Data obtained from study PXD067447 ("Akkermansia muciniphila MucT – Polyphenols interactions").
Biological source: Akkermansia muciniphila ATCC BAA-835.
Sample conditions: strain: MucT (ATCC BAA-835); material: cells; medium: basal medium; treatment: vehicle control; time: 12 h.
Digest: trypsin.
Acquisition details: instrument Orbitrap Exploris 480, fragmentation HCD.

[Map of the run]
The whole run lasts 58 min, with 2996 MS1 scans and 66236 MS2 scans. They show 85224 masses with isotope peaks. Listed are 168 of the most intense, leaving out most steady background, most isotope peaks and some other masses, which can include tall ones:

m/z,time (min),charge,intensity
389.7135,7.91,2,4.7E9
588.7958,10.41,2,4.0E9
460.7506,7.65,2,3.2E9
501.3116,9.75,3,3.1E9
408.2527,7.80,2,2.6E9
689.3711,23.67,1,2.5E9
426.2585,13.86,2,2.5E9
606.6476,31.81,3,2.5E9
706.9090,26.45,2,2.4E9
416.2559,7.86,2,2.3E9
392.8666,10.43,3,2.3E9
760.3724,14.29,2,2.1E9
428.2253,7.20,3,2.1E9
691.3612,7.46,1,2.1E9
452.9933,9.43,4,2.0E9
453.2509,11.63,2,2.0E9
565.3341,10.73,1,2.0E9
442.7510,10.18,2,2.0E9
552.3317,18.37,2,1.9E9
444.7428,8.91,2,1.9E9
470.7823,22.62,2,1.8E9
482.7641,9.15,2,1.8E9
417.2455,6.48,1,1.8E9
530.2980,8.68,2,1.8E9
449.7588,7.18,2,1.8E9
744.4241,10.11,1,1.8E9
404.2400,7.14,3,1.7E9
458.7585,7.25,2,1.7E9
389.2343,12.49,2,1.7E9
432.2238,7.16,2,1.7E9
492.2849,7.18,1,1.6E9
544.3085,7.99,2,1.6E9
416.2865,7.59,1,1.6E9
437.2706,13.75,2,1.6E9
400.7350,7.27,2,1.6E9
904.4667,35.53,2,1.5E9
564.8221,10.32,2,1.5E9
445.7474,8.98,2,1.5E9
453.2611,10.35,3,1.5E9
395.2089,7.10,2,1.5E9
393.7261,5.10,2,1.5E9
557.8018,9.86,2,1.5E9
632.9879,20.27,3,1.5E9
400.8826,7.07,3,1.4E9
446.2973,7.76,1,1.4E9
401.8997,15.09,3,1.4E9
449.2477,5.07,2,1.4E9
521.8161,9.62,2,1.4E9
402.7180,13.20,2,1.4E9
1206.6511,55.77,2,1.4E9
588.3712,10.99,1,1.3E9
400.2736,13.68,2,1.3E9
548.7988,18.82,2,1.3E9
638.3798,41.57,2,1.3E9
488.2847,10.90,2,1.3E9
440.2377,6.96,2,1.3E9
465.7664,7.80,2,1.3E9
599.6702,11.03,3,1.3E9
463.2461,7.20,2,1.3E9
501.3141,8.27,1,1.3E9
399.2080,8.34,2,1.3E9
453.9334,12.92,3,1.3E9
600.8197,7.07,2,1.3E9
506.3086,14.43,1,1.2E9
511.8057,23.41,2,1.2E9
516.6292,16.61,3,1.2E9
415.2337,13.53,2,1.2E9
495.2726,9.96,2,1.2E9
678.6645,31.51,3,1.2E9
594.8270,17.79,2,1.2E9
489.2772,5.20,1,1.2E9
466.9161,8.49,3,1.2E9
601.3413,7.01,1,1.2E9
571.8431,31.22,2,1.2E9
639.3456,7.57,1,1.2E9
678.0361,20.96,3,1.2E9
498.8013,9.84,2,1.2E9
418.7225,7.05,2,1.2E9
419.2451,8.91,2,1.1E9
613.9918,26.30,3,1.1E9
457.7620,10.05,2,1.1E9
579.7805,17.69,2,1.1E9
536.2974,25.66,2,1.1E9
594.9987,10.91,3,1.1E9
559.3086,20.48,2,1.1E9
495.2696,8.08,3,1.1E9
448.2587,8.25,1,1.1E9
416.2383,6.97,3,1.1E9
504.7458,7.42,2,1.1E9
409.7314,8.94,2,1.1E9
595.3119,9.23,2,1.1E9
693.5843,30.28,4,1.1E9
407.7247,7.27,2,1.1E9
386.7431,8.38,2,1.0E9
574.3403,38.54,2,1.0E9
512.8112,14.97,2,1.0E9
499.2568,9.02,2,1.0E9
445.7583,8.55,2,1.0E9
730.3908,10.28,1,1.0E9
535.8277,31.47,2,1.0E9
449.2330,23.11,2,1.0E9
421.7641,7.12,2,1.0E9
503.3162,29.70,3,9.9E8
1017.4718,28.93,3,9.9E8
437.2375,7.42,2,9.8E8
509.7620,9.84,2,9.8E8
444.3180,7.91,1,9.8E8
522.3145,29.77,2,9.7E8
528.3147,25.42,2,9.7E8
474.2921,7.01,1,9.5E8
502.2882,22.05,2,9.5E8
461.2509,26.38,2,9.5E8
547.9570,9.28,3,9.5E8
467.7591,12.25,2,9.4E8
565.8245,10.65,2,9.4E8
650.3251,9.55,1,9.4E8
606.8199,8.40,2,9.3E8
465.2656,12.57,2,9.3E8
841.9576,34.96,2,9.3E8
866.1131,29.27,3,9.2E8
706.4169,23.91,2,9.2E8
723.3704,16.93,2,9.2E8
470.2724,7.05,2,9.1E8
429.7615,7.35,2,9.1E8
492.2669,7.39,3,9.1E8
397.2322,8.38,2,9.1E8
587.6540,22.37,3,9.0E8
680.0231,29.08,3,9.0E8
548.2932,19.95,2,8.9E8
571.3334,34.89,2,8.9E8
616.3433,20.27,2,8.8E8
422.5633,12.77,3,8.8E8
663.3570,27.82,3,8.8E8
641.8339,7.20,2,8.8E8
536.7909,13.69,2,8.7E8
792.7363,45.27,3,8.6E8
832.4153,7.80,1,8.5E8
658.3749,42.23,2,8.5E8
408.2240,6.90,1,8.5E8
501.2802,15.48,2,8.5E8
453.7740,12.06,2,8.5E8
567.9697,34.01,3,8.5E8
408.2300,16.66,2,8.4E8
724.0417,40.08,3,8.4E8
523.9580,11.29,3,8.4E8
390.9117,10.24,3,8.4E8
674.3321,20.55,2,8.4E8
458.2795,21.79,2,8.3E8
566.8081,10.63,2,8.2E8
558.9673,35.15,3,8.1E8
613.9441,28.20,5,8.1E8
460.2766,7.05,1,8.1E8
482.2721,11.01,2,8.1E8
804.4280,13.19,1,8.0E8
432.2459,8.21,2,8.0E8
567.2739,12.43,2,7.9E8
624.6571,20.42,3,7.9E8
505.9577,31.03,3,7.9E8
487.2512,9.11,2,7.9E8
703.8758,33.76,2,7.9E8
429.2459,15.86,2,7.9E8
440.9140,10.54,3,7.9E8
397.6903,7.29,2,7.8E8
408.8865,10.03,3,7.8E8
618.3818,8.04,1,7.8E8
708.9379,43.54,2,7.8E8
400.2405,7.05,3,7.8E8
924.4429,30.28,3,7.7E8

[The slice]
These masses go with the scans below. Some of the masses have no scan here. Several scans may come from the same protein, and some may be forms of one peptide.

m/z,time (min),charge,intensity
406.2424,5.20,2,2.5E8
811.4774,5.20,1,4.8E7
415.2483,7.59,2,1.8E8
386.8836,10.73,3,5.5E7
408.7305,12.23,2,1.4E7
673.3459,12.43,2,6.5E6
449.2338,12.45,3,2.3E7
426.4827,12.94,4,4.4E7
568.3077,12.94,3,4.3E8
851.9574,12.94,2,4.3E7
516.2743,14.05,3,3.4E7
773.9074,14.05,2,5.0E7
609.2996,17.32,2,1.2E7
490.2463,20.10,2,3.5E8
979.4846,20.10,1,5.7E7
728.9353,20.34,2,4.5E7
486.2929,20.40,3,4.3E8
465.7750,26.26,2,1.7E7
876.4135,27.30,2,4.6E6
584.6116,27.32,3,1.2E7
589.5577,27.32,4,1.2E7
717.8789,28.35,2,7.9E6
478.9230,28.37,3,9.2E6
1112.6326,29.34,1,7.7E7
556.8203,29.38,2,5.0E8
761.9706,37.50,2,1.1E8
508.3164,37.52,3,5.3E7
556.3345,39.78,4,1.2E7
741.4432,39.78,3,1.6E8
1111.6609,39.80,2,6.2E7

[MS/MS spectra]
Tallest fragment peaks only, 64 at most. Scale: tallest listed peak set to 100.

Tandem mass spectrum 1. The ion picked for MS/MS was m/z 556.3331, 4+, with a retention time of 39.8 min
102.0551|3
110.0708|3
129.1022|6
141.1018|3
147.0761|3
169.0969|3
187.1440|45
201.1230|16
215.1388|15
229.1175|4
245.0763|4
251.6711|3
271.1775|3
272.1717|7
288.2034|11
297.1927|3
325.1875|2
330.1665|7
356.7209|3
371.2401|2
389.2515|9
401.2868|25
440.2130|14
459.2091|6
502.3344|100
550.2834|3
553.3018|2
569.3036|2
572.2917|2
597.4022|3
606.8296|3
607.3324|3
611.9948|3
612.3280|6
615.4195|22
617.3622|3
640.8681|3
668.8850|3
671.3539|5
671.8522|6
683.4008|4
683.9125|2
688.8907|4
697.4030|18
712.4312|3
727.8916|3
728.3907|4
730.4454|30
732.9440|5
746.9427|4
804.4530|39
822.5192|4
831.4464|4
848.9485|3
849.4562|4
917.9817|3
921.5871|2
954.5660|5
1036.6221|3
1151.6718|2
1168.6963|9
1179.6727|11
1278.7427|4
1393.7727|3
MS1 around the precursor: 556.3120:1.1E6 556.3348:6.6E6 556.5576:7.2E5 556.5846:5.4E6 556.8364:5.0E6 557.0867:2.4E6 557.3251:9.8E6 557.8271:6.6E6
Rank 1: TIDELKKLNLPAGVDITIRI
Confidence: confident
Source protein: Small ribosomal subunit protein uS10 (rpsJ, B2UMU1)
Peak annotations: 102.06 = imm. E; 141.10 = int. PA-CO; 169.10 = int. PA; 187.14 = a2; 201.12 = int. ID-CO; 215.14 = b2; 229.12 = int. ID; 245.08 = int. DE; 251.67 = y4 2+; 271.18 = y2-NH3; 288.20 = y2; 325.19 = int. NLP; 330.17 = b3; 356.72 = y6-H2O 2+; 371.24 = int. TIR; 401.29 = y3; 440.21 = int. PAGVD; 459.21 = b4; 502.33 = y4; 553.30 = int. PAGVDI; 572.29 = b5; 597.40 = y5-H2O; 615.42 = y5; 688.89 = b13-NH3 2+; 697.40 = b13 2+; 712.43 = y6-H2O; 730.45 = y6; 746.94 = b14 2+; 804.45 = b15 2+; 1036.62 = y10-H2O; 1151.67 = b10-NH3; 1168.70 = b10

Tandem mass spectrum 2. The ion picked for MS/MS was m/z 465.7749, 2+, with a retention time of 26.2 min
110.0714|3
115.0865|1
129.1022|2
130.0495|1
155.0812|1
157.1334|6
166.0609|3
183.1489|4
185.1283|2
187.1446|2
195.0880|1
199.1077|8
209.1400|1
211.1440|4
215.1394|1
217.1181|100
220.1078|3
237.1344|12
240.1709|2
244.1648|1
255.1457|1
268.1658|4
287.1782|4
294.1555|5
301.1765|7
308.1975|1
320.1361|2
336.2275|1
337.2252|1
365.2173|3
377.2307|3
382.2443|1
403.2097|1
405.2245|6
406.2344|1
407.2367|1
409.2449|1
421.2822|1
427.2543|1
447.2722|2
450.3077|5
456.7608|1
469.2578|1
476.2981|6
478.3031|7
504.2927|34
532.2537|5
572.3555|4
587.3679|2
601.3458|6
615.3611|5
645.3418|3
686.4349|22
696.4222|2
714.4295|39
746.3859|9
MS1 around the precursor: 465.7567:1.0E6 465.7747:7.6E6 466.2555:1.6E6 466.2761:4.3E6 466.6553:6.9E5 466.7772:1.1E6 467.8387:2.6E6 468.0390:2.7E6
Rank 1: VHGPIPLPT
Confidence: fairly confident
Source protein: Small ribosomal subunit protein uS10 (rpsJ, B2UMU1)
Peak annotations: 110.07 = imm. H; 155.08 = int. GP; 183.15 = int. PI-CO; 195.09 = int. HG; 199.11 = y2-H2O; 209.14 = a2; 211.14 = int. PI; 217.12 = y2; 237.13 = b2; 268.17 = int. GPI; 294.16 = b3; 301.18 = b6 2+; 308.20 = int. PIP; 365.22 = int. GPIP; 405.22 = int. HGPI; 407.24 = y8-H2O 2+; 409.24 = y4-H2O; 421.28 = int. PIPL; 427.25 = y4; 476.30 = a5; 504.29 = b5; 601.35 = b6; 686.43 = a7; 696.42 = b7-H2O; 714.43 = b7

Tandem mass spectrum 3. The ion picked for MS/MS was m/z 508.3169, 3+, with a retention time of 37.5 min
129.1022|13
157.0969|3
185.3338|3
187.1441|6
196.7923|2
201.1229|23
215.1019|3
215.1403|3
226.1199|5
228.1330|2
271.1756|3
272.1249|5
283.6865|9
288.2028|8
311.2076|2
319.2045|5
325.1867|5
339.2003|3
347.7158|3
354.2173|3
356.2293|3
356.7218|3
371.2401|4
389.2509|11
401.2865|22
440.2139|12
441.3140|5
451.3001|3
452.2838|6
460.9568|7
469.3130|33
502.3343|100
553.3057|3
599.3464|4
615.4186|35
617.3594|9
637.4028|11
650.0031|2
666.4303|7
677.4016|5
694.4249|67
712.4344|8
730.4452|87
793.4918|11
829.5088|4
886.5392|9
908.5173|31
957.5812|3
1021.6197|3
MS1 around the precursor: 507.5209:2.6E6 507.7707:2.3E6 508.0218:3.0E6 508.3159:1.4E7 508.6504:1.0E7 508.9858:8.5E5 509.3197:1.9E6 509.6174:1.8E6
Against scan 1, the neutral mass is about 699.37 Da lighter. Recurring here: scan 1's y2, y3, y4, y5 and y6. Moved by the same mass, divided by the ion's charge: that scan's b10 to 469.31 (b4 here), b13 2+ to 347.72 (b7 2+ here).
Rank 1: KLNLPAGVDITIRI
Confidence: confident
Source protein: Small ribosomal subunit protein uS10 (rpsJ, B2UMU1)
Peak annotations: 129.10 = int. GV-CO; 157.10 = int. GV; 187.14 = int. IT-CO; 215.10 = int. VD; 215.14 = int. IT; 226.12 = int. PAG; 228.13 = int. LN; 271.18 = y2-NH3; 272.12 = int. GVD; 283.69 = b5 2+; 288.20 = y2; 319.20 = b6 2+; 325.19 = int. NLP; 339.20 = b3-NH3; 347.72 = b7 2+; 356.23 = b3; 356.72 = y6-H2O 2+; 371.24 = int. TIR; 401.29 = y3; 440.21 = int. PAGVD; 451.30 = b4-H2O; 452.28 = b4-NH3; 469.31 = b4; 502.33 = y4; 615.42 = y5; 637.40 = b6; 666.43 = a7; 677.40 = b7-NH3; 694.42 = b7; 712.43 = y6-H2O; 730.45 = y6; 793.49 = b8; 829.51 = y7; 886.54 = y8; 908.52 = b9; 957.58 = y9

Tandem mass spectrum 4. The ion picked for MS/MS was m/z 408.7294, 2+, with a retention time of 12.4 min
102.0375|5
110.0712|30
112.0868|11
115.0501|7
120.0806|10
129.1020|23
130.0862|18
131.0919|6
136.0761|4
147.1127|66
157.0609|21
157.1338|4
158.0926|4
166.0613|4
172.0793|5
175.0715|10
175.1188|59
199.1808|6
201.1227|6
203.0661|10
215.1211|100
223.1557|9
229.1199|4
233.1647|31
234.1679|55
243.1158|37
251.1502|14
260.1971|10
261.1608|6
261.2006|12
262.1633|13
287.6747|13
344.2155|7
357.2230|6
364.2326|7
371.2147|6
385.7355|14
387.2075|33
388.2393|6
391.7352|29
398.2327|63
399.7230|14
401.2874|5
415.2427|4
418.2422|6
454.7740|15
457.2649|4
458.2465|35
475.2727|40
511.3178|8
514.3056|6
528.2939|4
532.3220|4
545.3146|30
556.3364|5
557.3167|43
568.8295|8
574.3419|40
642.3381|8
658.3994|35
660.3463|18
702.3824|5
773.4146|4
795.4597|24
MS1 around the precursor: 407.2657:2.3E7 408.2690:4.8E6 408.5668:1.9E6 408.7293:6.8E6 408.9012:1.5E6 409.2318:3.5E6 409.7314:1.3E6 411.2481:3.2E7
Rank 1: no reliable match

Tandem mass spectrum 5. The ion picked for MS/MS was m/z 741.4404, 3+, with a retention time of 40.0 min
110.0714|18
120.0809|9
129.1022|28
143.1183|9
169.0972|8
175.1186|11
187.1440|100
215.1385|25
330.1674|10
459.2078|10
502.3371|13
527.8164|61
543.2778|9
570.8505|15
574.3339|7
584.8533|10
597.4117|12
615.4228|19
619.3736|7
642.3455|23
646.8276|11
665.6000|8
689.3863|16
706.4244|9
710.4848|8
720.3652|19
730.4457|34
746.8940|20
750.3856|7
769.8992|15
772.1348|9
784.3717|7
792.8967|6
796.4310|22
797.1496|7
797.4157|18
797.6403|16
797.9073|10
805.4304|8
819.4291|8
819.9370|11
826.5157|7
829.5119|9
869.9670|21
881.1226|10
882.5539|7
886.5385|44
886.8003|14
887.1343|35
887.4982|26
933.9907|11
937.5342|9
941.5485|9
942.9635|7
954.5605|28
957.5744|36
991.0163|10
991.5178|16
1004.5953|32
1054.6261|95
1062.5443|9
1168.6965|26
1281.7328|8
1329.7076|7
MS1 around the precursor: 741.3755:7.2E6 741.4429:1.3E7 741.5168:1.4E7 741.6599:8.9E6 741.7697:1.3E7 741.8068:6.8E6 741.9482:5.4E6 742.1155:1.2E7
The same neutral mass as scan 1, in a different charge state and at about the same time. Recurring here: that scan's b2, b3, b4, b10, y4, y5 and y6.
Rank 1: TIDELKKLNLPAGVDITIRI
Confidence: confident
Source protein: Small ribosomal subunit protein uS10 (rpsJ, B2UMU1)
Peak annotations: 169.10 = int. PA; 187.14 = a2; 215.14 = b2; 330.17 = b3; 459.21 = b4; 502.34 = y4; 527.82 = y10 2+; 584.85 = b10 2+; 597.41 = y5-H2O; 615.42 = y5; 730.45 = y6; 829.51 = y7; 882.55 = y16 2+; 886.54 = y8; 957.57 = y9; 1004.60 = y18 2+; 1054.63 = y10; 1168.70 = b10; 1281.73 = y12

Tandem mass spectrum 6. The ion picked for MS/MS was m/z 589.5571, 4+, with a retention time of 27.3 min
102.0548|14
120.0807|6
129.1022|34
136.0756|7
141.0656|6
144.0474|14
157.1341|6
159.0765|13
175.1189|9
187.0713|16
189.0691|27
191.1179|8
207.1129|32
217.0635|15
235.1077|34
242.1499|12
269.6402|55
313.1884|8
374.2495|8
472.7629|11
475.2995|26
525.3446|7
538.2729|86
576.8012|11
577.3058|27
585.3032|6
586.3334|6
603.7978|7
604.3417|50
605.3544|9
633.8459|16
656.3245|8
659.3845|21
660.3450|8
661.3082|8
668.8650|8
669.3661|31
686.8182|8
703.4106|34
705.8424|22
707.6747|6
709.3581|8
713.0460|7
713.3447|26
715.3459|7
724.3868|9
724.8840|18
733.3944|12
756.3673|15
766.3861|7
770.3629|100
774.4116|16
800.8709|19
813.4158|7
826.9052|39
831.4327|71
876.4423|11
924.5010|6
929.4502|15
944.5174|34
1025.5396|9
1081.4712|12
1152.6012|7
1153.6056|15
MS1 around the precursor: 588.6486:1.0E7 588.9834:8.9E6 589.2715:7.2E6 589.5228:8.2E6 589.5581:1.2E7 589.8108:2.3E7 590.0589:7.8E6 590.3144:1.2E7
Rank 1: AFDYRAIDRSSQEIVETAKR
Confidence: fairly confident
Source protein: Small ribosomal subunit protein uS10 (rpsJ, B2UMU1)
Peak annotations: 102.05 = imm. E; 120.08 = imm. F; 136.08 = imm. Y; 175.12 = y1; 191.12 = a2; 374.25 = y3; 475.30 = y4; 585.30 = prec-NH3 4+; 586.33 = y5-H2O; 604.34 = y5; 703.41 = y6; 705.84 = b12 2+; 770.36 = b13 2+; 826.91 = b14 2+; 876.44 = b15 2+
Further peaks fit a co-eluting peptide: SFLGDAGSVAVR/2 at m/z 589.81, with 235.11 = b2; 659.38 = y7; 774.41 = y8; 831.43 = y9; 944.52 = y10

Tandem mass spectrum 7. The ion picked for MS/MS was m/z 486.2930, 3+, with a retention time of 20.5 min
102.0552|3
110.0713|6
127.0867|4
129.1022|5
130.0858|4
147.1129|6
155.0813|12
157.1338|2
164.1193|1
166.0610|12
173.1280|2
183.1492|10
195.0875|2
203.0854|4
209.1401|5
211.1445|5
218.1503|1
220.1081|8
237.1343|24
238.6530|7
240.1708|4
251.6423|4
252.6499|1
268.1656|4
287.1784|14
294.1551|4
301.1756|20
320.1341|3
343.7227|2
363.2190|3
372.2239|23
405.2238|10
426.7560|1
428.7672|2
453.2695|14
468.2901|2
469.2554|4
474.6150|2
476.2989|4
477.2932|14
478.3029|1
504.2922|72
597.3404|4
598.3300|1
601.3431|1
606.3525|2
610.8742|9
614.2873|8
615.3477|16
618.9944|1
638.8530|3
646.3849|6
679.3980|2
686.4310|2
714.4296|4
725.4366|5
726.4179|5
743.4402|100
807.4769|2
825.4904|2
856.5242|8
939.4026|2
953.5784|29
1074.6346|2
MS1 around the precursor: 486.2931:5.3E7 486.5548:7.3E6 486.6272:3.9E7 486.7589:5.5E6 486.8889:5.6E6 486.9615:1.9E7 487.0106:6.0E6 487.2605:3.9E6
Compared with scan 2, this peptide measures about 526.32 Da heavier. The peaks in common include scan 2's b2, b3, b5, b6, b6 2+ and b7. Moved by the same mass: that scan's y2 to 743.44 (y6 here), y4 to 953.58 (y8 here).
Rank 1: VHGPIPLPTRIEK
Confidence: confident
Source protein: Small ribosomal subunit protein uS10 (rpsJ, B2UMU1)
Peak annotations: 102.06 = imm. E; 110.07 = imm. H; 127.09 = int. GP-CO; 129.10 = y1-H2O; 130.09 = y1-NH3; 147.11 = y1; 155.08 = int. GP; 183.15 = int. PI-CO; 195.09 = int. HG; 209.14 = a2; 211.14 = int. PI; 237.13 = b2; 252.65 = b5 2+; 268.17 = int. GPI; 294.16 = b3; 301.18 = b6 2+; 363.22 = y6-H2O 2+; 372.22 = y6 2+; 405.22 = int. HGPI; 428.77 = y7 2+; 453.27 = y12 3+; 468.29 = y8-H2O 2+; 476.30 = a5; 477.29 = y8 2+; 504.29 = b5; 601.34 = b6; 610.87 = y11 2+; 646.38 = y5; 679.40 = y12 2+; 686.43 = a7; 714.43 = b7; 725.44 = y6-H2O; 726.42 = y6-NH3; 743.44 = y6; 856.52 = y7; 953.58 = y8

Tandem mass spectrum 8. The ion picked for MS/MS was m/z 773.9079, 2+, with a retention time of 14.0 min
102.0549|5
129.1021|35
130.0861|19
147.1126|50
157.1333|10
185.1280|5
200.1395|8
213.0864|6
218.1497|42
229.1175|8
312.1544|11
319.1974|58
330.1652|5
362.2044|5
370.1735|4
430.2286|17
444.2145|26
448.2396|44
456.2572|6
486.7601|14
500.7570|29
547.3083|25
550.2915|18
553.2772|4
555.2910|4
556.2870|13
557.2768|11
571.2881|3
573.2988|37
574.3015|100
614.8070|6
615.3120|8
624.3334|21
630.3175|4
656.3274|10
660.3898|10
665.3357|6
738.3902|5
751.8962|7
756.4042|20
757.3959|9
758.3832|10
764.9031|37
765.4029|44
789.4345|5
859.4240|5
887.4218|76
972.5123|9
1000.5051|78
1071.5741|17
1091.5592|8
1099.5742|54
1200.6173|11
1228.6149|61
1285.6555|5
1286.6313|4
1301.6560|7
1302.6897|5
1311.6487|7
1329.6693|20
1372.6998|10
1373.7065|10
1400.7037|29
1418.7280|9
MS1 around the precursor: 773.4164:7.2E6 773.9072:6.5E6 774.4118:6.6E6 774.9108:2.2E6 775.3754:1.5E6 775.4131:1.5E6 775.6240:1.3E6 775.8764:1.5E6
Rank 1: AIDRSSQEIVETAK
Confidence: confident
Source protein: Small ribosomal subunit protein uS10 (rpsJ, B2UMU1)
Peak annotations: 102.05 = imm. E; 129.10 = y1-H2O; 130.09 = y1-NH3; 147.11 = y1; 157.13 = a2; 185.13 = b2; 200.14 = y2-H2O; 218.15 = y2; 229.12 = int. ID; 312.15 = int. VET-H2O; 319.20 = y3; 330.17 = int. VET; 430.23 = y4-H2O; 444.21 = b8 2+; 448.24 = y4; 456.26 = b4; 500.76 = b9 2+; 547.31 = y5; 550.29 = b10 2+; 614.81 = b11 2+; 615.31 = b11 2+ isotope; 624.33 = y11 2+; 630.32 = b6; 656.33 = b12-H2O 2+; 660.39 = y6; 665.34 = b12 2+; 738.39 = y13 2+; 758.38 = b7; 764.90 = prec-H2O 2+; 765.40 = prec-H2O 2+ isotope; 789.43 = y7; 859.42 = a8; 887.42 = b8; 972.51 = a9; 1000.51 = b9; 1071.57 = a10; 1091.56 = y10; 1099.57 = b10; 1200.62 = a11; 1228.61 = b11; 1311.65 = b12-H2O; 1329.67 = b12; 1372.70 = a13; 1373.71 = a13 isotope; 1400.70 = b13

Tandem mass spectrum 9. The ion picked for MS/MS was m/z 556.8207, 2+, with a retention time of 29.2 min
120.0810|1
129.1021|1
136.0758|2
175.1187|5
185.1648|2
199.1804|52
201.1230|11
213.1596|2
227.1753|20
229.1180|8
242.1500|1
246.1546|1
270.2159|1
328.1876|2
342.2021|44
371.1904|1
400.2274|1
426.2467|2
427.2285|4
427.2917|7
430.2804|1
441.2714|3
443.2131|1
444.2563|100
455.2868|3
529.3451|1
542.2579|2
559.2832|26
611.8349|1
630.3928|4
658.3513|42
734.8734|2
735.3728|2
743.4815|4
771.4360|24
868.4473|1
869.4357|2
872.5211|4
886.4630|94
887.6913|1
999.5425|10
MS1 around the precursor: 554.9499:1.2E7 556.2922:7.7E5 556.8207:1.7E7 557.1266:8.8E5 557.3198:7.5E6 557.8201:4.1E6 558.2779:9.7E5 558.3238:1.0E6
Rank 1: LLDIVDPTAR
Confidence: confident
Source protein: Small ribosomal subunit protein uS10 (rpsJ, B2UMU1)
Peak annotations: 175.12 = y1; 185.16 = int. IV-CO; 199.18 = a2; 201.12 = int. LD-CO; 213.16 = int. IV; 227.18 = b2; 229.12 = int. LD; 246.15 = y2; 328.19 = int. DIV; 342.20 = b3; 426.25 = y4-H2O; 427.23 = y4-NH3; 427.29 = a4; 441.27 = int. LDIV; 443.21 = int. DIVD; 444.26 = y4; 455.29 = b4; 542.26 = y5-NH3; 559.28 = y5; 658.35 = y6; 771.44 = y7; 868.45 = y8-H2O; 869.44 = y8-NH3; 886.46 = y8; 999.54 = y9

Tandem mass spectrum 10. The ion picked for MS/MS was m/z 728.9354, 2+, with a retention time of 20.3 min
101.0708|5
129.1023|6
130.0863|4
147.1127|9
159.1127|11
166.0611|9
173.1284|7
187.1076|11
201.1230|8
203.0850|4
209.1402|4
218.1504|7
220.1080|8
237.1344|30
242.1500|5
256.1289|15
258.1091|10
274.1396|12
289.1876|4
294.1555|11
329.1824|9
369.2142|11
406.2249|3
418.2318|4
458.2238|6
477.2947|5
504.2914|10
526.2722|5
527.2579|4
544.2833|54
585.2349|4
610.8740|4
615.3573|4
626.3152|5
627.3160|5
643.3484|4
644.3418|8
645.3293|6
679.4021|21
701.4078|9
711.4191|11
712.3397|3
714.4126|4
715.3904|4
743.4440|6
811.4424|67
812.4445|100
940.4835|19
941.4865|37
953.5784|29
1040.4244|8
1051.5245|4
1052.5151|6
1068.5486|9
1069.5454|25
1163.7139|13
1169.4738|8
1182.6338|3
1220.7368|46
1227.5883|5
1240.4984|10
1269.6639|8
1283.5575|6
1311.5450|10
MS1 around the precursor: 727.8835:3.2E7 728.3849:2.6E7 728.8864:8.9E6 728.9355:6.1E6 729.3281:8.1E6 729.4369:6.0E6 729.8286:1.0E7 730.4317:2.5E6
Same neutral mass as scan 7, at another charge and at about the same time. Recurring here: scan 7's b3, b5, y1, y6, y8, y8 2+, y11 2+ and y12 2+.
Rank 1: VHGPIPLPTRIEK
Confidence: confident
Source protein: Small ribosomal subunit protein uS10 (rpsJ, B2UMU1)
Peak annotations: 129.10 = y1-H2O; 130.09 = y1-NH3; 147.11 = y1; 209.14 = a2; 237.13 = b2; 294.16 = b3; 477.29 = y8 2+; 504.29 = b5; 610.87 = y11 2+; 679.40 = y12 2+; 743.44 = y6; 953.58 = y8; 1163.71 = y10; 1220.74 = y11
Further peaks fit a co-eluting peptide: SVSLQEPAVPQSGR/2 at m/z 727.88, with 187.11 = b2; 274.14 = b3; 544.28 = y5; 643.35 = y6; 811.44 = y8; 940.48 = y9; 1068.55 = y10

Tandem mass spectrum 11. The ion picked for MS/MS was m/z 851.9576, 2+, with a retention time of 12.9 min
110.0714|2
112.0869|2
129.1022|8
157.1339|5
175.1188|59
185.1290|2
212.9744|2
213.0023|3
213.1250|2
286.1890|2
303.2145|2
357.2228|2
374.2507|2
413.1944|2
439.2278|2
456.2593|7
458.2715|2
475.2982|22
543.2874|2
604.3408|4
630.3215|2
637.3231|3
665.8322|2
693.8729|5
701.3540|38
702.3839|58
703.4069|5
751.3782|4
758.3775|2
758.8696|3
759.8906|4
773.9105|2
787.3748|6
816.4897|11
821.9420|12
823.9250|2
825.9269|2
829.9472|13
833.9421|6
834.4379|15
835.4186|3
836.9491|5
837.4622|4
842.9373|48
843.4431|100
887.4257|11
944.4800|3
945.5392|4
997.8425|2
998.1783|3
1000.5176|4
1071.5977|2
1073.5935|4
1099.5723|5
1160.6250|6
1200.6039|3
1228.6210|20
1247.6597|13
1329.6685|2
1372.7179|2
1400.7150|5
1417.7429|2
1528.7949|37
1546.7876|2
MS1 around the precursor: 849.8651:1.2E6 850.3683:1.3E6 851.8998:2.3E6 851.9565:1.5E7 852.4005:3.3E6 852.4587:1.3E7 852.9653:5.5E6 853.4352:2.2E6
Against scan 8, this peptide measures about 156.10 Da heavier. The peaks in common include that scan's b6, b7, b8, b9, b10, b11, b12 and b13. Moved by the same mass: that scan's y1 to 303.21 (y2 here), y2 to 374.25 (y3 here), y3 to 475.30 (y4 here), y4 to 604.34 (y5 here), y5 to 703.41 (y6 here).
Rank 1: AIDRSSQEIVETAKR
Confidence: confident
Source protein: Small ribosomal subunit protein uS10 (rpsJ, B2UMU1)
Peak annotations: 112.09 = imm. R-NH3; 157.13 = a2; 175.12 = y1; 185.13 = b2; 286.19 = y2-NH3; 303.21 = y2; 357.22 = y3-NH3; 374.25 = y3; 439.23 = b4-NH3; 456.26 = b4; 458.27 = y4-NH3; 475.30 = y4; 543.29 = b5; 604.34 = y5; 630.32 = b6; 693.87 = y12-NH3 2+; 702.38 = y12 2+; 703.41 = y6; 751.38 = y13-NH3 2+; 758.38 = b7; 759.89 = y13 2+; 816.49 = y7; 843.44 = prec-NH3 2+; 887.43 = b8; 945.54 = y8; 1000.52 = b9; 1073.59 = y9; 1099.57 = b10; 1160.63 = y10; 1228.62 = b11; 1247.66 = y11; 1329.67 = b12; 1400.72 = b13; 1528.79 = b14

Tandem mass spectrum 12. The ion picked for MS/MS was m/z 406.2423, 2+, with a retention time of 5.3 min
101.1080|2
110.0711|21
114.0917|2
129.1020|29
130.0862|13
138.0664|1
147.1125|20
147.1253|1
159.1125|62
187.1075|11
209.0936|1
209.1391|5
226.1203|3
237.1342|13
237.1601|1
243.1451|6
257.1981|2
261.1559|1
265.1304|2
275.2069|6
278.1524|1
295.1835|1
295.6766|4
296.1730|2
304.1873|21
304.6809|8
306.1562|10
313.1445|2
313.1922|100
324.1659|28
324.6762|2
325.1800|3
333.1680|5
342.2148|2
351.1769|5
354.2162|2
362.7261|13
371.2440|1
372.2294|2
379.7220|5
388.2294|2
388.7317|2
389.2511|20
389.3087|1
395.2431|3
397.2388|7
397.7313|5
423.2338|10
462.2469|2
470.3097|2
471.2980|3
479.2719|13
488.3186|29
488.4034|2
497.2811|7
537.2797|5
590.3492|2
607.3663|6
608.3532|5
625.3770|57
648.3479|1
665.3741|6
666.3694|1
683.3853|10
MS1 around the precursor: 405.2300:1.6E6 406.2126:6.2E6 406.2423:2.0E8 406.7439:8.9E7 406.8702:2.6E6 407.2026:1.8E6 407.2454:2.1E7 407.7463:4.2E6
Rank 1: SVHVNKK
Confidence: confident
Source protein: Small ribosomal subunit protein uS10 (rpsJ, B2UMU1)
Peak annotations: 101.11 = imm. K; 110.07 = imm. H; 129.10 = y1-H2O; 130.09 = y1-NH3; 147.11 = y1; 159.11 = a2; 187.11 = b2; 209.14 = int. VH-CO; 237.13 = int. VH; 243.15 = int. NK; 257.20 = y2-H2O; 275.21 = y2; 296.17 = a3; 304.68 = y5-NH3 2+; 306.16 = b3-H2O; 313.19 = y5 2+; 324.17 = b3; 324.68 = b6-NH3 2+; 342.21 = int. VNK; 351.18 = int. HVN; 354.22 = y6-NH3 2+; 362.73 = y6 2+; 389.25 = y3; 397.24 = prec-H2O 2+; 397.73 = prec-NH3 2+; 423.23 = b4; 470.31 = y4-H2O; 479.27 = int. HVNK; 488.32 = y4; 537.28 = b5; 608.35 = y5-NH3; 625.38 = y5; 648.35 = b6-NH3; 665.37 = b6

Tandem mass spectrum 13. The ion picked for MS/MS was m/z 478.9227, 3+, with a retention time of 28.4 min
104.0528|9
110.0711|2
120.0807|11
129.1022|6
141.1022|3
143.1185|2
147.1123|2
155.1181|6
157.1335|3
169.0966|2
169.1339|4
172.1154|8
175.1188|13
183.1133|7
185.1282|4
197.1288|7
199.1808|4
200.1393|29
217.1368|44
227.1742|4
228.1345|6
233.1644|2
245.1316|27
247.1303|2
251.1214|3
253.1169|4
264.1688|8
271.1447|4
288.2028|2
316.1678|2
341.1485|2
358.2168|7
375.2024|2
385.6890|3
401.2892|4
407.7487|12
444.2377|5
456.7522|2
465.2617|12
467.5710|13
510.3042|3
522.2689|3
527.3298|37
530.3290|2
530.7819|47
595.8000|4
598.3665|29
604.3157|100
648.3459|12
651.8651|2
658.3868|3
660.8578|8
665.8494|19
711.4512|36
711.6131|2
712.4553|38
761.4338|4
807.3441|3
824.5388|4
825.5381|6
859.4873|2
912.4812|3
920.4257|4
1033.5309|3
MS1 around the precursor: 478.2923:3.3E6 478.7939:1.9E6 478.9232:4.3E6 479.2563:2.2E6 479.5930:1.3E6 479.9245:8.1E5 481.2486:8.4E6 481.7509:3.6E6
Rank 1: NLFMDRQEILR
Confidence: confident
Source protein: Cupin 2 conserved barrel domain protein (Amuc_1030, B2UQX1)
Peak annotations: 104.05 = imm. M; 120.08 = imm. F; 175.12 = y1; 199.18 = int. IL-CO; 200.14 = a2; 227.17 = int. IL; 228.13 = b2; 288.20 = y2; 375.20 = b3; 401.29 = y3; 407.75 = y6 2+; 456.75 = y7-NH3 2+; 465.26 = y7 2+; 522.27 = y8-NH3 2+; 530.33 = y4; 530.78 = y8 2+; 595.80 = y9-NH3 2+; 604.32 = y9 2+; 658.39 = y5; 660.86 = y10 2+; 912.48 = y7-NH3

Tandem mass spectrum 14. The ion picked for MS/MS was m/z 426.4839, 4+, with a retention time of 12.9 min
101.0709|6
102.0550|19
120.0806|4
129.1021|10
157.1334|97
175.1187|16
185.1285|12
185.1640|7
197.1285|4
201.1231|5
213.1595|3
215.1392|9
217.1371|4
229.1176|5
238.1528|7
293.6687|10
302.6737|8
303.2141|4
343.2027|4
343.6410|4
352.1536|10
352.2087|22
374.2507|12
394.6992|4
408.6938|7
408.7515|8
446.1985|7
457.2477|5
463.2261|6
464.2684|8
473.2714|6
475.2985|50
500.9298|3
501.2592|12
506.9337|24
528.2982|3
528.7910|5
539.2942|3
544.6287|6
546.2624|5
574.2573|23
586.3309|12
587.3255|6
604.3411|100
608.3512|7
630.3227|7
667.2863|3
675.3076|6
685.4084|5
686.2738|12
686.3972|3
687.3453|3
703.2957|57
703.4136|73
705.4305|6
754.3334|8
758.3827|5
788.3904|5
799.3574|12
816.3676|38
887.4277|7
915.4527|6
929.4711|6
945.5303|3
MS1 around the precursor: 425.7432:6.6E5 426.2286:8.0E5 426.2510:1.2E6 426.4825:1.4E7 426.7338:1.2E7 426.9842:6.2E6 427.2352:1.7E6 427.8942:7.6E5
Same neutral mass as scan 11, at another charge and at about the same time. Recurring here: that scan's b8, y1, y2, y3, y4, y5, y6 and y8.
Rank 1: AIDRSSQEIVETAKR
Confidence: confident
Source protein: Small ribosomal subunit protein uS10 (rpsJ, B2UMU1)
Peak annotations: 101.07 = imm. Q; 102.06 = imm. E; 157.13 = a2; 175.12 = y1; 185.13 = b2; 185.16 = int. IV-CO; 201.12 = int. ID-CO; 213.16 = int. IV; 229.12 = int. ID; 238.15 = y4 2+; 293.67 = y5-H2O 2+; 302.67 = y5 2+; 303.21 = y2; 343.20 = y6-H2O 2+; 352.21 = y6 2+; 374.25 = y3; 408.75 = y7 2+; 446.20 = int. DRSS; 464.27 = y8-H2O 2+; 473.27 = y8 2+; 475.30 = y4; 506.93 = y13 3+; 528.30 = y9-H2O 2+; 528.79 = y9-NH3 2+; 544.63 = y14 3+; 586.33 = y5-H2O; 604.34 = y5; 630.32 = b6; 703.41 = y6; 758.38 = b7; 887.43 = b8; 945.53 = y8

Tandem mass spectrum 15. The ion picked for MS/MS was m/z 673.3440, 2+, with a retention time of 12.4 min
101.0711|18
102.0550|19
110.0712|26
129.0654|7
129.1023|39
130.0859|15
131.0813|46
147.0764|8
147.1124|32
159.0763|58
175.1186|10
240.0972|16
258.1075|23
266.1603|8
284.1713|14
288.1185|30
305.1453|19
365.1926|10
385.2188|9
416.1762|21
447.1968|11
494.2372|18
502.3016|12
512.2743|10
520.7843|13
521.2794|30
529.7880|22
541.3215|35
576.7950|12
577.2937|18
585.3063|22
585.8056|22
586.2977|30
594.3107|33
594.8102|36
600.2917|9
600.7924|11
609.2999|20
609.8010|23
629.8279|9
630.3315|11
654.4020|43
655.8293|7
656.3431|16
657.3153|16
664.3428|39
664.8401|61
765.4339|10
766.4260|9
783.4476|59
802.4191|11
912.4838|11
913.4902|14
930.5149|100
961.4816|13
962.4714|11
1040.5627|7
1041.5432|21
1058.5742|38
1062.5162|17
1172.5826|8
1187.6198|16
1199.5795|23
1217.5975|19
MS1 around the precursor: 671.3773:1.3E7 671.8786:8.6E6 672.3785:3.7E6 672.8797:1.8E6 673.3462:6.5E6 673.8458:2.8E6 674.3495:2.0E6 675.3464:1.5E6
Rank 1: SAEQFEIRTHK
Confidence: fairly confident
Source protein: Small ribosomal subunit protein uS10 (rpsJ, B2UMU1)
Peak annotations: 101.07 = imm. Q; 102.06 = imm. E; 110.07 = imm. H; 129.10 = y1-H2O; 130.09 = y1-NH3; 131.08 = a2; 147.11 = y1; 159.08 = b2; 240.10 = int. EQ-H2O; 258.11 = int. EQ; 266.16 = y2-H2O; 284.17 = y2; 288.12 = b3; 385.22 = y3; 416.18 = b4; 520.78 = y8-H2O 2+; 521.28 = y8-NH3 2+; 529.79 = y8 2+; 541.32 = y4; 585.31 = y9-H2O 2+; 585.81 = y9-NH3 2+; 594.31 = y9 2+; 594.81 = y9 2+ isotope; 600.29 = b10 2+; 600.79 = b10 2+ isotope; 629.83 = y10 2+; 630.33 = y10 2+ isotope; 654.40 = y5; 664.34 = prec-H2O 2+; 664.84 = prec-NH3 2+; 765.43 = y6-H2O; 766.43 = y6-NH3; 783.45 = y6; 913.49 = y7-NH3; 930.51 = y7; 961.48 = b8; 1040.56 = y8-H2O; 1041.54 = y8-NH3; 1058.57 = y8; 1062.52 = b9; 1187.62 = y9; 1199.58 = b10

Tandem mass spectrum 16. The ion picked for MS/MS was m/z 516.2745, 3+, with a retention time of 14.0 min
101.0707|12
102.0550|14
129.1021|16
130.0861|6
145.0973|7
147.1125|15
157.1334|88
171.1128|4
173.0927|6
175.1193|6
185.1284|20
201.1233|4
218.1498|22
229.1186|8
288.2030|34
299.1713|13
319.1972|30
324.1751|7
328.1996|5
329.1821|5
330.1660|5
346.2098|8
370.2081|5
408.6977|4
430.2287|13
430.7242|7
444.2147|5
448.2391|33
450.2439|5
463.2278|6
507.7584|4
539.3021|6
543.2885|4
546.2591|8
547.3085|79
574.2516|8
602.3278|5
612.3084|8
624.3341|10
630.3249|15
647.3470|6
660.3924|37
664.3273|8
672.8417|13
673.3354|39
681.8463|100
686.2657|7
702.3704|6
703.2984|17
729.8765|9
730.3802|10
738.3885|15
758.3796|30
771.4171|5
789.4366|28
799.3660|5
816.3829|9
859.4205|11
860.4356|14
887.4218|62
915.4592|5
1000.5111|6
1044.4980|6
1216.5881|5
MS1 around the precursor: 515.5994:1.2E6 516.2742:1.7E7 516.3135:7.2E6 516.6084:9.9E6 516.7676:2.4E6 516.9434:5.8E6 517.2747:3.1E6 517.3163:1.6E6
The same neutral mass as scan 8, at another charge and at about the same time. The peaks in common include that scan's y2, y3, y4, y5, y6, y7, y11 2+ and y13 2+.
Rank 1: AIDRSSQEIVETAK
Confidence: confident
Source protein: Small ribosomal subunit protein uS10 (rpsJ, B2UMU1)
Peak annotations: 101.07 = imm. Q; 102.06 = imm. E; 129.10 = y1-H2O; 130.09 = y1-NH3; 145.10 = int. TA-CO; 147.11 = y1; 157.13 = a2; 173.09 = int. TA; 185.13 = b2; 201.12 = y2-NH3; 218.15 = y2; 229.12 = int. ID; 319.20 = y3; 330.17 = int. VET; 430.23 = y4-H2O; 444.21 = b8 2+; 448.24 = y4; 450.24 = y8-H2O 2+; 543.29 = b5; 547.31 = y5; 602.33 = a6; 612.31 = b6-H2O; 624.33 = y11 2+; 630.32 = b6; 660.39 = y6; 672.84 = y12-H2O 2+; 673.34 = y12-NH3 2+; 681.85 = y12 2+; 729.88 = y13-NH3 2+; 730.38 = a7; 738.39 = y13 2+; 758.38 = b7; 771.42 = y7-H2O; 789.44 = y7; 887.42 = b8; 1000.51 = b9

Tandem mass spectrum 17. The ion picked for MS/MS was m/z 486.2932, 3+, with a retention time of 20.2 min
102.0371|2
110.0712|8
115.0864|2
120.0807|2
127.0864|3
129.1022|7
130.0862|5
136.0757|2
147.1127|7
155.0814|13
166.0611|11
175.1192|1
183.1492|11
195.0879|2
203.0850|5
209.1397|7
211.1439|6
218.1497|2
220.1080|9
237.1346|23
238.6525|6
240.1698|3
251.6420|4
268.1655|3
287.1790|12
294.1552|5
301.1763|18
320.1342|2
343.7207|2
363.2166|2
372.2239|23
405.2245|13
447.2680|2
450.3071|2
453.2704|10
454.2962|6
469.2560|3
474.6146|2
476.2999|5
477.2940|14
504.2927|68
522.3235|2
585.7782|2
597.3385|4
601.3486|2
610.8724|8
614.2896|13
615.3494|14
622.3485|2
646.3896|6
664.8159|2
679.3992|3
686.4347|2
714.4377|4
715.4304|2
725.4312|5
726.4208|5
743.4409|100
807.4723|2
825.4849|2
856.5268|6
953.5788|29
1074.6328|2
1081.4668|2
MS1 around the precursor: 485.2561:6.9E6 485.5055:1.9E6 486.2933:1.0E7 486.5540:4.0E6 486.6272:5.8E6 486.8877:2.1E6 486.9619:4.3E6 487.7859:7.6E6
The same precursor as scan 7 and at about the same time. Recurring here: that scan's y6, y6 2+, y7, y8, y8 2+, y11 2+, y12 2+ and y12 3+.
Rank 1: VHGPIPLPTRIEK
Confidence: confident
Source protein: Small ribosomal subunit protein uS10 (rpsJ, B2UMU1)
Peak annotations: 110.07 = imm. H; 127.09 = int. GP-CO; 129.10 = y1-H2O; 130.09 = y1-NH3; 147.11 = y1; 155.08 = int. GP; 183.15 = int. PI-CO; 195.09 = int. HG; 209.14 = a2; 211.14 = int. PI; 237.13 = b2; 268.17 = int. GPI; 294.16 = b3; 301.18 = b6 2+; 363.22 = y6-H2O 2+; 372.22 = y6 2+; 405.22 = int. HGPI; 453.27 = y12 3+; 476.30 = a5; 477.29 = y8 2+; 504.29 = b5; 597.34 = int. PTRIE; 601.35 = b6; 610.87 = y11 2+; 646.39 = y5; 679.40 = y12 2+; 725.43 = y6-H2O; 726.42 = y6-NH3; 743.44 = y6; 856.53 = y7; 953.58 = y8

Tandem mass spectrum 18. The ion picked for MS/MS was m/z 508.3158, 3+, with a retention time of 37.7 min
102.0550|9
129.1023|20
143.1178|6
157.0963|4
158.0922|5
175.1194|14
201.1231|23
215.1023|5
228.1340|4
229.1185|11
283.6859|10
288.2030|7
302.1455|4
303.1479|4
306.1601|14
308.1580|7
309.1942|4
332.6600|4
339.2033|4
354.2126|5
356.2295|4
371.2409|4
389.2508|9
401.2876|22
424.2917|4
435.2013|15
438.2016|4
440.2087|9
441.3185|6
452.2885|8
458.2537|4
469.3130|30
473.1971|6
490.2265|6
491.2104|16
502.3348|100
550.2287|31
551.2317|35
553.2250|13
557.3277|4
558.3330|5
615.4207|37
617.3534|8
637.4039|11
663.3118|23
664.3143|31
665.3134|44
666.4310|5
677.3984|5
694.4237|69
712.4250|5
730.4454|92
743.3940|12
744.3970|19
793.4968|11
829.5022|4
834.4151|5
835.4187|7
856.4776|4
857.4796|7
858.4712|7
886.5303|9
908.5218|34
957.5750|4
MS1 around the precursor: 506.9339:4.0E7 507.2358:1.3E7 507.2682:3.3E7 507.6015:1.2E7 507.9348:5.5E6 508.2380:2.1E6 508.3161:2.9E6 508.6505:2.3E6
Same precursor as scan 3 and at about the same time. The peaks in common include scan 3's b9, y2, y3, y4, y5, y6, y8 and y9.
Rank 1: KLNLPAGVDITIRI
Confidence: confident
Source protein: Small ribosomal subunit protein uS10 (rpsJ, B2UMU1)
Peak annotations: 129.10 = int. GV-CO; 157.10 = int. GV; 201.12 = int. DI-CO; 215.10 = int. VD; 228.13 = int. LN; 229.12 = int. DI; 283.69 = b5 2+; 288.20 = y2; 339.20 = b3-NH3; 356.23 = b3; 371.24 = int. TIR; 401.29 = y3; 441.32 = a4; 452.29 = b4-NH3; 469.31 = b4; 502.33 = y4; 615.42 = y5; 637.40 = b6; 666.43 = a7; 677.40 = b7-NH3; 694.42 = b7; 730.45 = y6; 793.50 = b8; 886.53 = y8; 908.52 = b9; 957.58 = y9
Further peaks fit a co-eluting peptide: TKLDVEGILDEMR/3 at m/z 506.93, with 175.12 = y1; 306.16 = y2; 435.20 = y3; 550.23 = y4; 557.33 = b5; 663.31 = y5; 743.39 = b7; 856.48 = b8

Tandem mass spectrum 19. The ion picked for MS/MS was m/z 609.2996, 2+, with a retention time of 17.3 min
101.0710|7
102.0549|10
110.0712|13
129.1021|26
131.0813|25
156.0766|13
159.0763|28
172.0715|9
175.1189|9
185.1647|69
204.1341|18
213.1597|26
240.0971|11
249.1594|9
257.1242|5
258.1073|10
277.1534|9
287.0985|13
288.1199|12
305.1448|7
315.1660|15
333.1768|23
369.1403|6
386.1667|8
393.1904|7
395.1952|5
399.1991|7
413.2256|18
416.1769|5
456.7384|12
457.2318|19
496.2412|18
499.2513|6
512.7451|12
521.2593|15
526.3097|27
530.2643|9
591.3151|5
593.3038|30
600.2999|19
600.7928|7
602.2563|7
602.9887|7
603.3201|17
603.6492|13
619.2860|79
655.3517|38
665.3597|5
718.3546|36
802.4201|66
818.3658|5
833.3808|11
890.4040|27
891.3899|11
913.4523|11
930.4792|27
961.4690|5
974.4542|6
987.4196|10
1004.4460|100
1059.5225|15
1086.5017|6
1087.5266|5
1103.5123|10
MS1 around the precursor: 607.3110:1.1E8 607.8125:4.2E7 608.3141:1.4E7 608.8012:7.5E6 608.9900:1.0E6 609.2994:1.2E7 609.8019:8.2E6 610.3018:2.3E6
Compared with scan 15, the neutral mass is about 128.09 Da lighter. Recurring here: scan 15's b2, b3, b4 and b8. Moved by the same mass: scan 15's y2 to 156.08 (y1 here), y3 to 257.12 (y2 here), y4 to 413.23 (y3 here), y5 to 526.31 (y4 here), y6 to 655.35 (y5 here).
Rank 1: SAEQFEIRTH
Confidence: confident
Source protein: Small ribosomal subunit protein uS10 (rpsJ, B2UMU1)
Peak annotations: 101.07 = imm. Q; 102.05 = imm. E; 110.07 = imm. H; 131.08 = a2; 156.08 = y1; 159.08 = b2; 257.12 = y2; 288.12 = b3; 413.23 = y3; 416.18 = b4; 456.74 = y7-H2O 2+; 457.23 = y7-NH3 2+; 521.26 = y8-H2O 2+; 526.31 = y4; 530.26 = y8 2+; 655.35 = y5; 802.42 = y6; 913.45 = y7-NH3; 930.48 = y7; 961.47 = b8; 1059.52 = y8

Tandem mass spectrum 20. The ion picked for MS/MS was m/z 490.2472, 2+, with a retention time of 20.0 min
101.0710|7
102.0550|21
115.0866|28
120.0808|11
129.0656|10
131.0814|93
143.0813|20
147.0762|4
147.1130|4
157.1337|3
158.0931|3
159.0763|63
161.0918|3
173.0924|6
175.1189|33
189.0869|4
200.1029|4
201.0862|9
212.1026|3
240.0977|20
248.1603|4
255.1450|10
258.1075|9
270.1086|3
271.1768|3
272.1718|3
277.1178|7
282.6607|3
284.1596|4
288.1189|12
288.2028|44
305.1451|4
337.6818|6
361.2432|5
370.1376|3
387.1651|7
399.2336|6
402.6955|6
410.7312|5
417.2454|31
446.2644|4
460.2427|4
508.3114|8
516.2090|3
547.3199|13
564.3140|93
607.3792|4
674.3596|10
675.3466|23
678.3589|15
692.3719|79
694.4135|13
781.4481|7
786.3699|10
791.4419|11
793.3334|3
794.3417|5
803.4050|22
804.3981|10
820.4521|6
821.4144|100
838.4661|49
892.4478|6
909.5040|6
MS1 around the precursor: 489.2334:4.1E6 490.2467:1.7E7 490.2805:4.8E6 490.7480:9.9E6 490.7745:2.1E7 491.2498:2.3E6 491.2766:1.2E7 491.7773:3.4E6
Against scan 19, the neutral mass is about 238.10 Da lighter. The peaks in common include that scan's b2 and b3. Shifted by that mass: that scan's y3 to 175.12 (y1 here), y4 to 288.20 (y2 here), y5 to 417.25 (y3 here), y6 to 564.31 (y4 here), y7 to 692.37 (y5 here).
Rank 1: SAEQFEIR
Confidence: confident
Source protein: Small ribosomal subunit protein uS10 (rpsJ, B2UMU1)
Peak annotations: 101.07 = imm. Q; 102.06 = imm. E; 120.08 = imm. F; 131.08 = a2; 158.09 = y1-NH3; 159.08 = b2; 173.09 = int. AE-CO; 175.12 = y1; 201.09 = int. AE; 240.10 = int. EQ-H2O; 258.11 = int. EQ; 270.11 = b3-H2O; 271.18 = y2-NH3; 277.12 = int. FE; 282.66 = y4 2+; 288.12 = b3; 288.20 = y2; 337.68 = y5-H2O 2+; 399.23 = y3-H2O; 402.70 = y6-NH3 2+; 417.25 = y3; 564.31 = y4; 674.36 = y5-H2O; 675.35 = y5-NH3; 692.37 = y5; 803.41 = y6-H2O; 821.41 = y6; 892.45 = y7
Further peaks fit a co-eluting peptide: AAGSSVFLTK/2 at m/z 490.77, with 143.08 = b2; 147.11 = y1; 200.10 = b3; 248.16 = y2; 361.24 = y3; 508.31 = y4; 607.38 = y5; 694.41 = y6; 781.45 = y7; 838.47 = y8; 909.50 = y9

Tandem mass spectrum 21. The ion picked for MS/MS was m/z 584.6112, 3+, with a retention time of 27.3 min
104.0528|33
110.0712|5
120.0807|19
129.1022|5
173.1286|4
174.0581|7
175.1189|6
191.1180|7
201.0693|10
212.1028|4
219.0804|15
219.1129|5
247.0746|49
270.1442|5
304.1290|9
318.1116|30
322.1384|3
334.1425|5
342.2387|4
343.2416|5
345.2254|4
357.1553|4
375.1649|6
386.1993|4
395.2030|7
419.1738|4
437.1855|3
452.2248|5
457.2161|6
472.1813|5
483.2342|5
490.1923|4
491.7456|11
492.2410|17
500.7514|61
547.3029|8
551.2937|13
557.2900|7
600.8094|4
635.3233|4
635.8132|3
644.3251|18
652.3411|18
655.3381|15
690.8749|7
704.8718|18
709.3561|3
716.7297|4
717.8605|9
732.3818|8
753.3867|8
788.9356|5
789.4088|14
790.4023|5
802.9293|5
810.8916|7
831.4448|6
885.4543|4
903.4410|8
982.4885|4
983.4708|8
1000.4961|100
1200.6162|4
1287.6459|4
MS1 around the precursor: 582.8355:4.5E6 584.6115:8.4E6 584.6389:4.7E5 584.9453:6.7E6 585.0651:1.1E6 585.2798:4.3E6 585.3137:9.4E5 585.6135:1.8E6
Rank 1: MDAFSSIPNHTGFTAR
Confidence: confident
Source protein: Cupin 2 conserved barrel domain protein (Amuc_1030, B2UQX1)
Peak annotations: 104.05 = imm. M; 110.07 = imm. H; 120.08 = imm. F; 175.12 = y1; 191.12 = int. AF-CO; 212.10 = int. PN; 219.08 = a2; 219.11 = int. AF; 247.07 = b2; 304.13 = int. FSS-H2O; 318.11 = b3; 322.14 = int. FSS; 334.14 = int. DAF; 386.20 = y7-H2O 2+; 395.20 = y7 2+; 452.22 = y8 2+; 491.75 = y9-H2O 2+; 492.24 = y9-NH3 2+; 500.75 = y9 2+; 551.29 = y5; 557.29 = y10 2+; 600.81 = y11 2+; 635.81 = y12-NH3 2+; 644.33 = y12 2+; 652.34 = y6; 717.86 = y13 2+; 810.89 = y15 2+; 903.44 = y8; 982.49 = y9-H2O; 983.47 = y9-NH3; 1000.50 = y9; 1200.62 = y11; 1287.65 = y12
Further peaks fit a co-eluting peptide: GMPVRDTGRPIEVPVGQCVLGR/4 at m/z 584.81, with 345.23 = y3; 547.30 = y5; 732.38 = y7; 831.44 = y8

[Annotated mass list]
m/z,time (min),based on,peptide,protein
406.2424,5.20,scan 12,SVHVNKK,rpsJ
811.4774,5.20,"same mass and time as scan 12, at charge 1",SVHVNKK,rpsJ
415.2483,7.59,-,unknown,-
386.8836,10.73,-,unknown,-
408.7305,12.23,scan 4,unknown,-
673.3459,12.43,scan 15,SAEQFEIRTHK,rpsJ
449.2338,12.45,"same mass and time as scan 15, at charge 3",SAEQFEIRTHK,rpsJ
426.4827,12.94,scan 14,AIDRSSQEIVETAKR,rpsJ
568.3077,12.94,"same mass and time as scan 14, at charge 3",AIDRSSQEIVETAKR,rpsJ
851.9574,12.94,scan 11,AIDRSSQEIVETAKR,rpsJ
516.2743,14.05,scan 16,AIDRSSQEIVETAK,rpsJ
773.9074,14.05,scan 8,AIDRSSQEIVETAK,rpsJ
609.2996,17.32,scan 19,SAEQFEIRTH,rpsJ
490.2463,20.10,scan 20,SAEQFEIR,rpsJ
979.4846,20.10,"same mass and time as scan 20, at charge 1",SAEQFEIR,rpsJ
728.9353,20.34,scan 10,VHGPIPLPTRIEK,rpsJ
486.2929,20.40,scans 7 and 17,VHGPIPLPTRIEK,rpsJ
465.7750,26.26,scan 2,VHGPIPLPT,rpsJ
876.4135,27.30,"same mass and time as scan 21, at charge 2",MDAFSSIPNHTGFTAR,Cupin 2 conserved barrel domain protein (B2UQX1)
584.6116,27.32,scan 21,MDAFSSIPNHTGFTAR,Cupin 2 conserved barrel domain protein (B2UQX1)
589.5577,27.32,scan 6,AFDYRAIDRSSQEIVETAKR,rpsJ
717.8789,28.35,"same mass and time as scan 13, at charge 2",NLFMDRQEILR,Cupin 2 conserved barrel domain protein (B2UQX1)
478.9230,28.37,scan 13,NLFMDRQEILR,Cupin 2 conserved barrel domain protein (B2UQX1)
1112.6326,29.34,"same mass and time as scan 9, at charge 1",LLDIVDPTAR,rpsJ
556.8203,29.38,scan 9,LLDIVDPTAR,rpsJ
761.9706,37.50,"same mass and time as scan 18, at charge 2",KLNLPAGVDITIRI,rpsJ
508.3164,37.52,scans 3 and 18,KLNLPAGVDITIRI,rpsJ
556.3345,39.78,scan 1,TIDELKKLNLPAGVDITIRI,rpsJ
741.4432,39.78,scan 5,TIDELKKLNLPAGVDITIRI,rpsJ
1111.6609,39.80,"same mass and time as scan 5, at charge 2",TIDELKKLNLPAGVDITIRI,rpsJ

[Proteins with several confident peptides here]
- Scans 1, 2, 3, 5, 6, 7, 8, 9, 10, 11, 12, 14, 15, 16, 17, 18, 19 and 20: 12 peptides of Small ribosomal subunit protein uS10 (rpsJ, B2UMU1). These scans cover residues 12-31, 36-48, 54-71 and 73-102 of its 102 residues.
- Scans 13 and 21: 2 peptides of Cupin 2 conserved barrel domain protein (Amuc_1030, B2UQX1). These scans cover residues 1-27 of its 112 residues.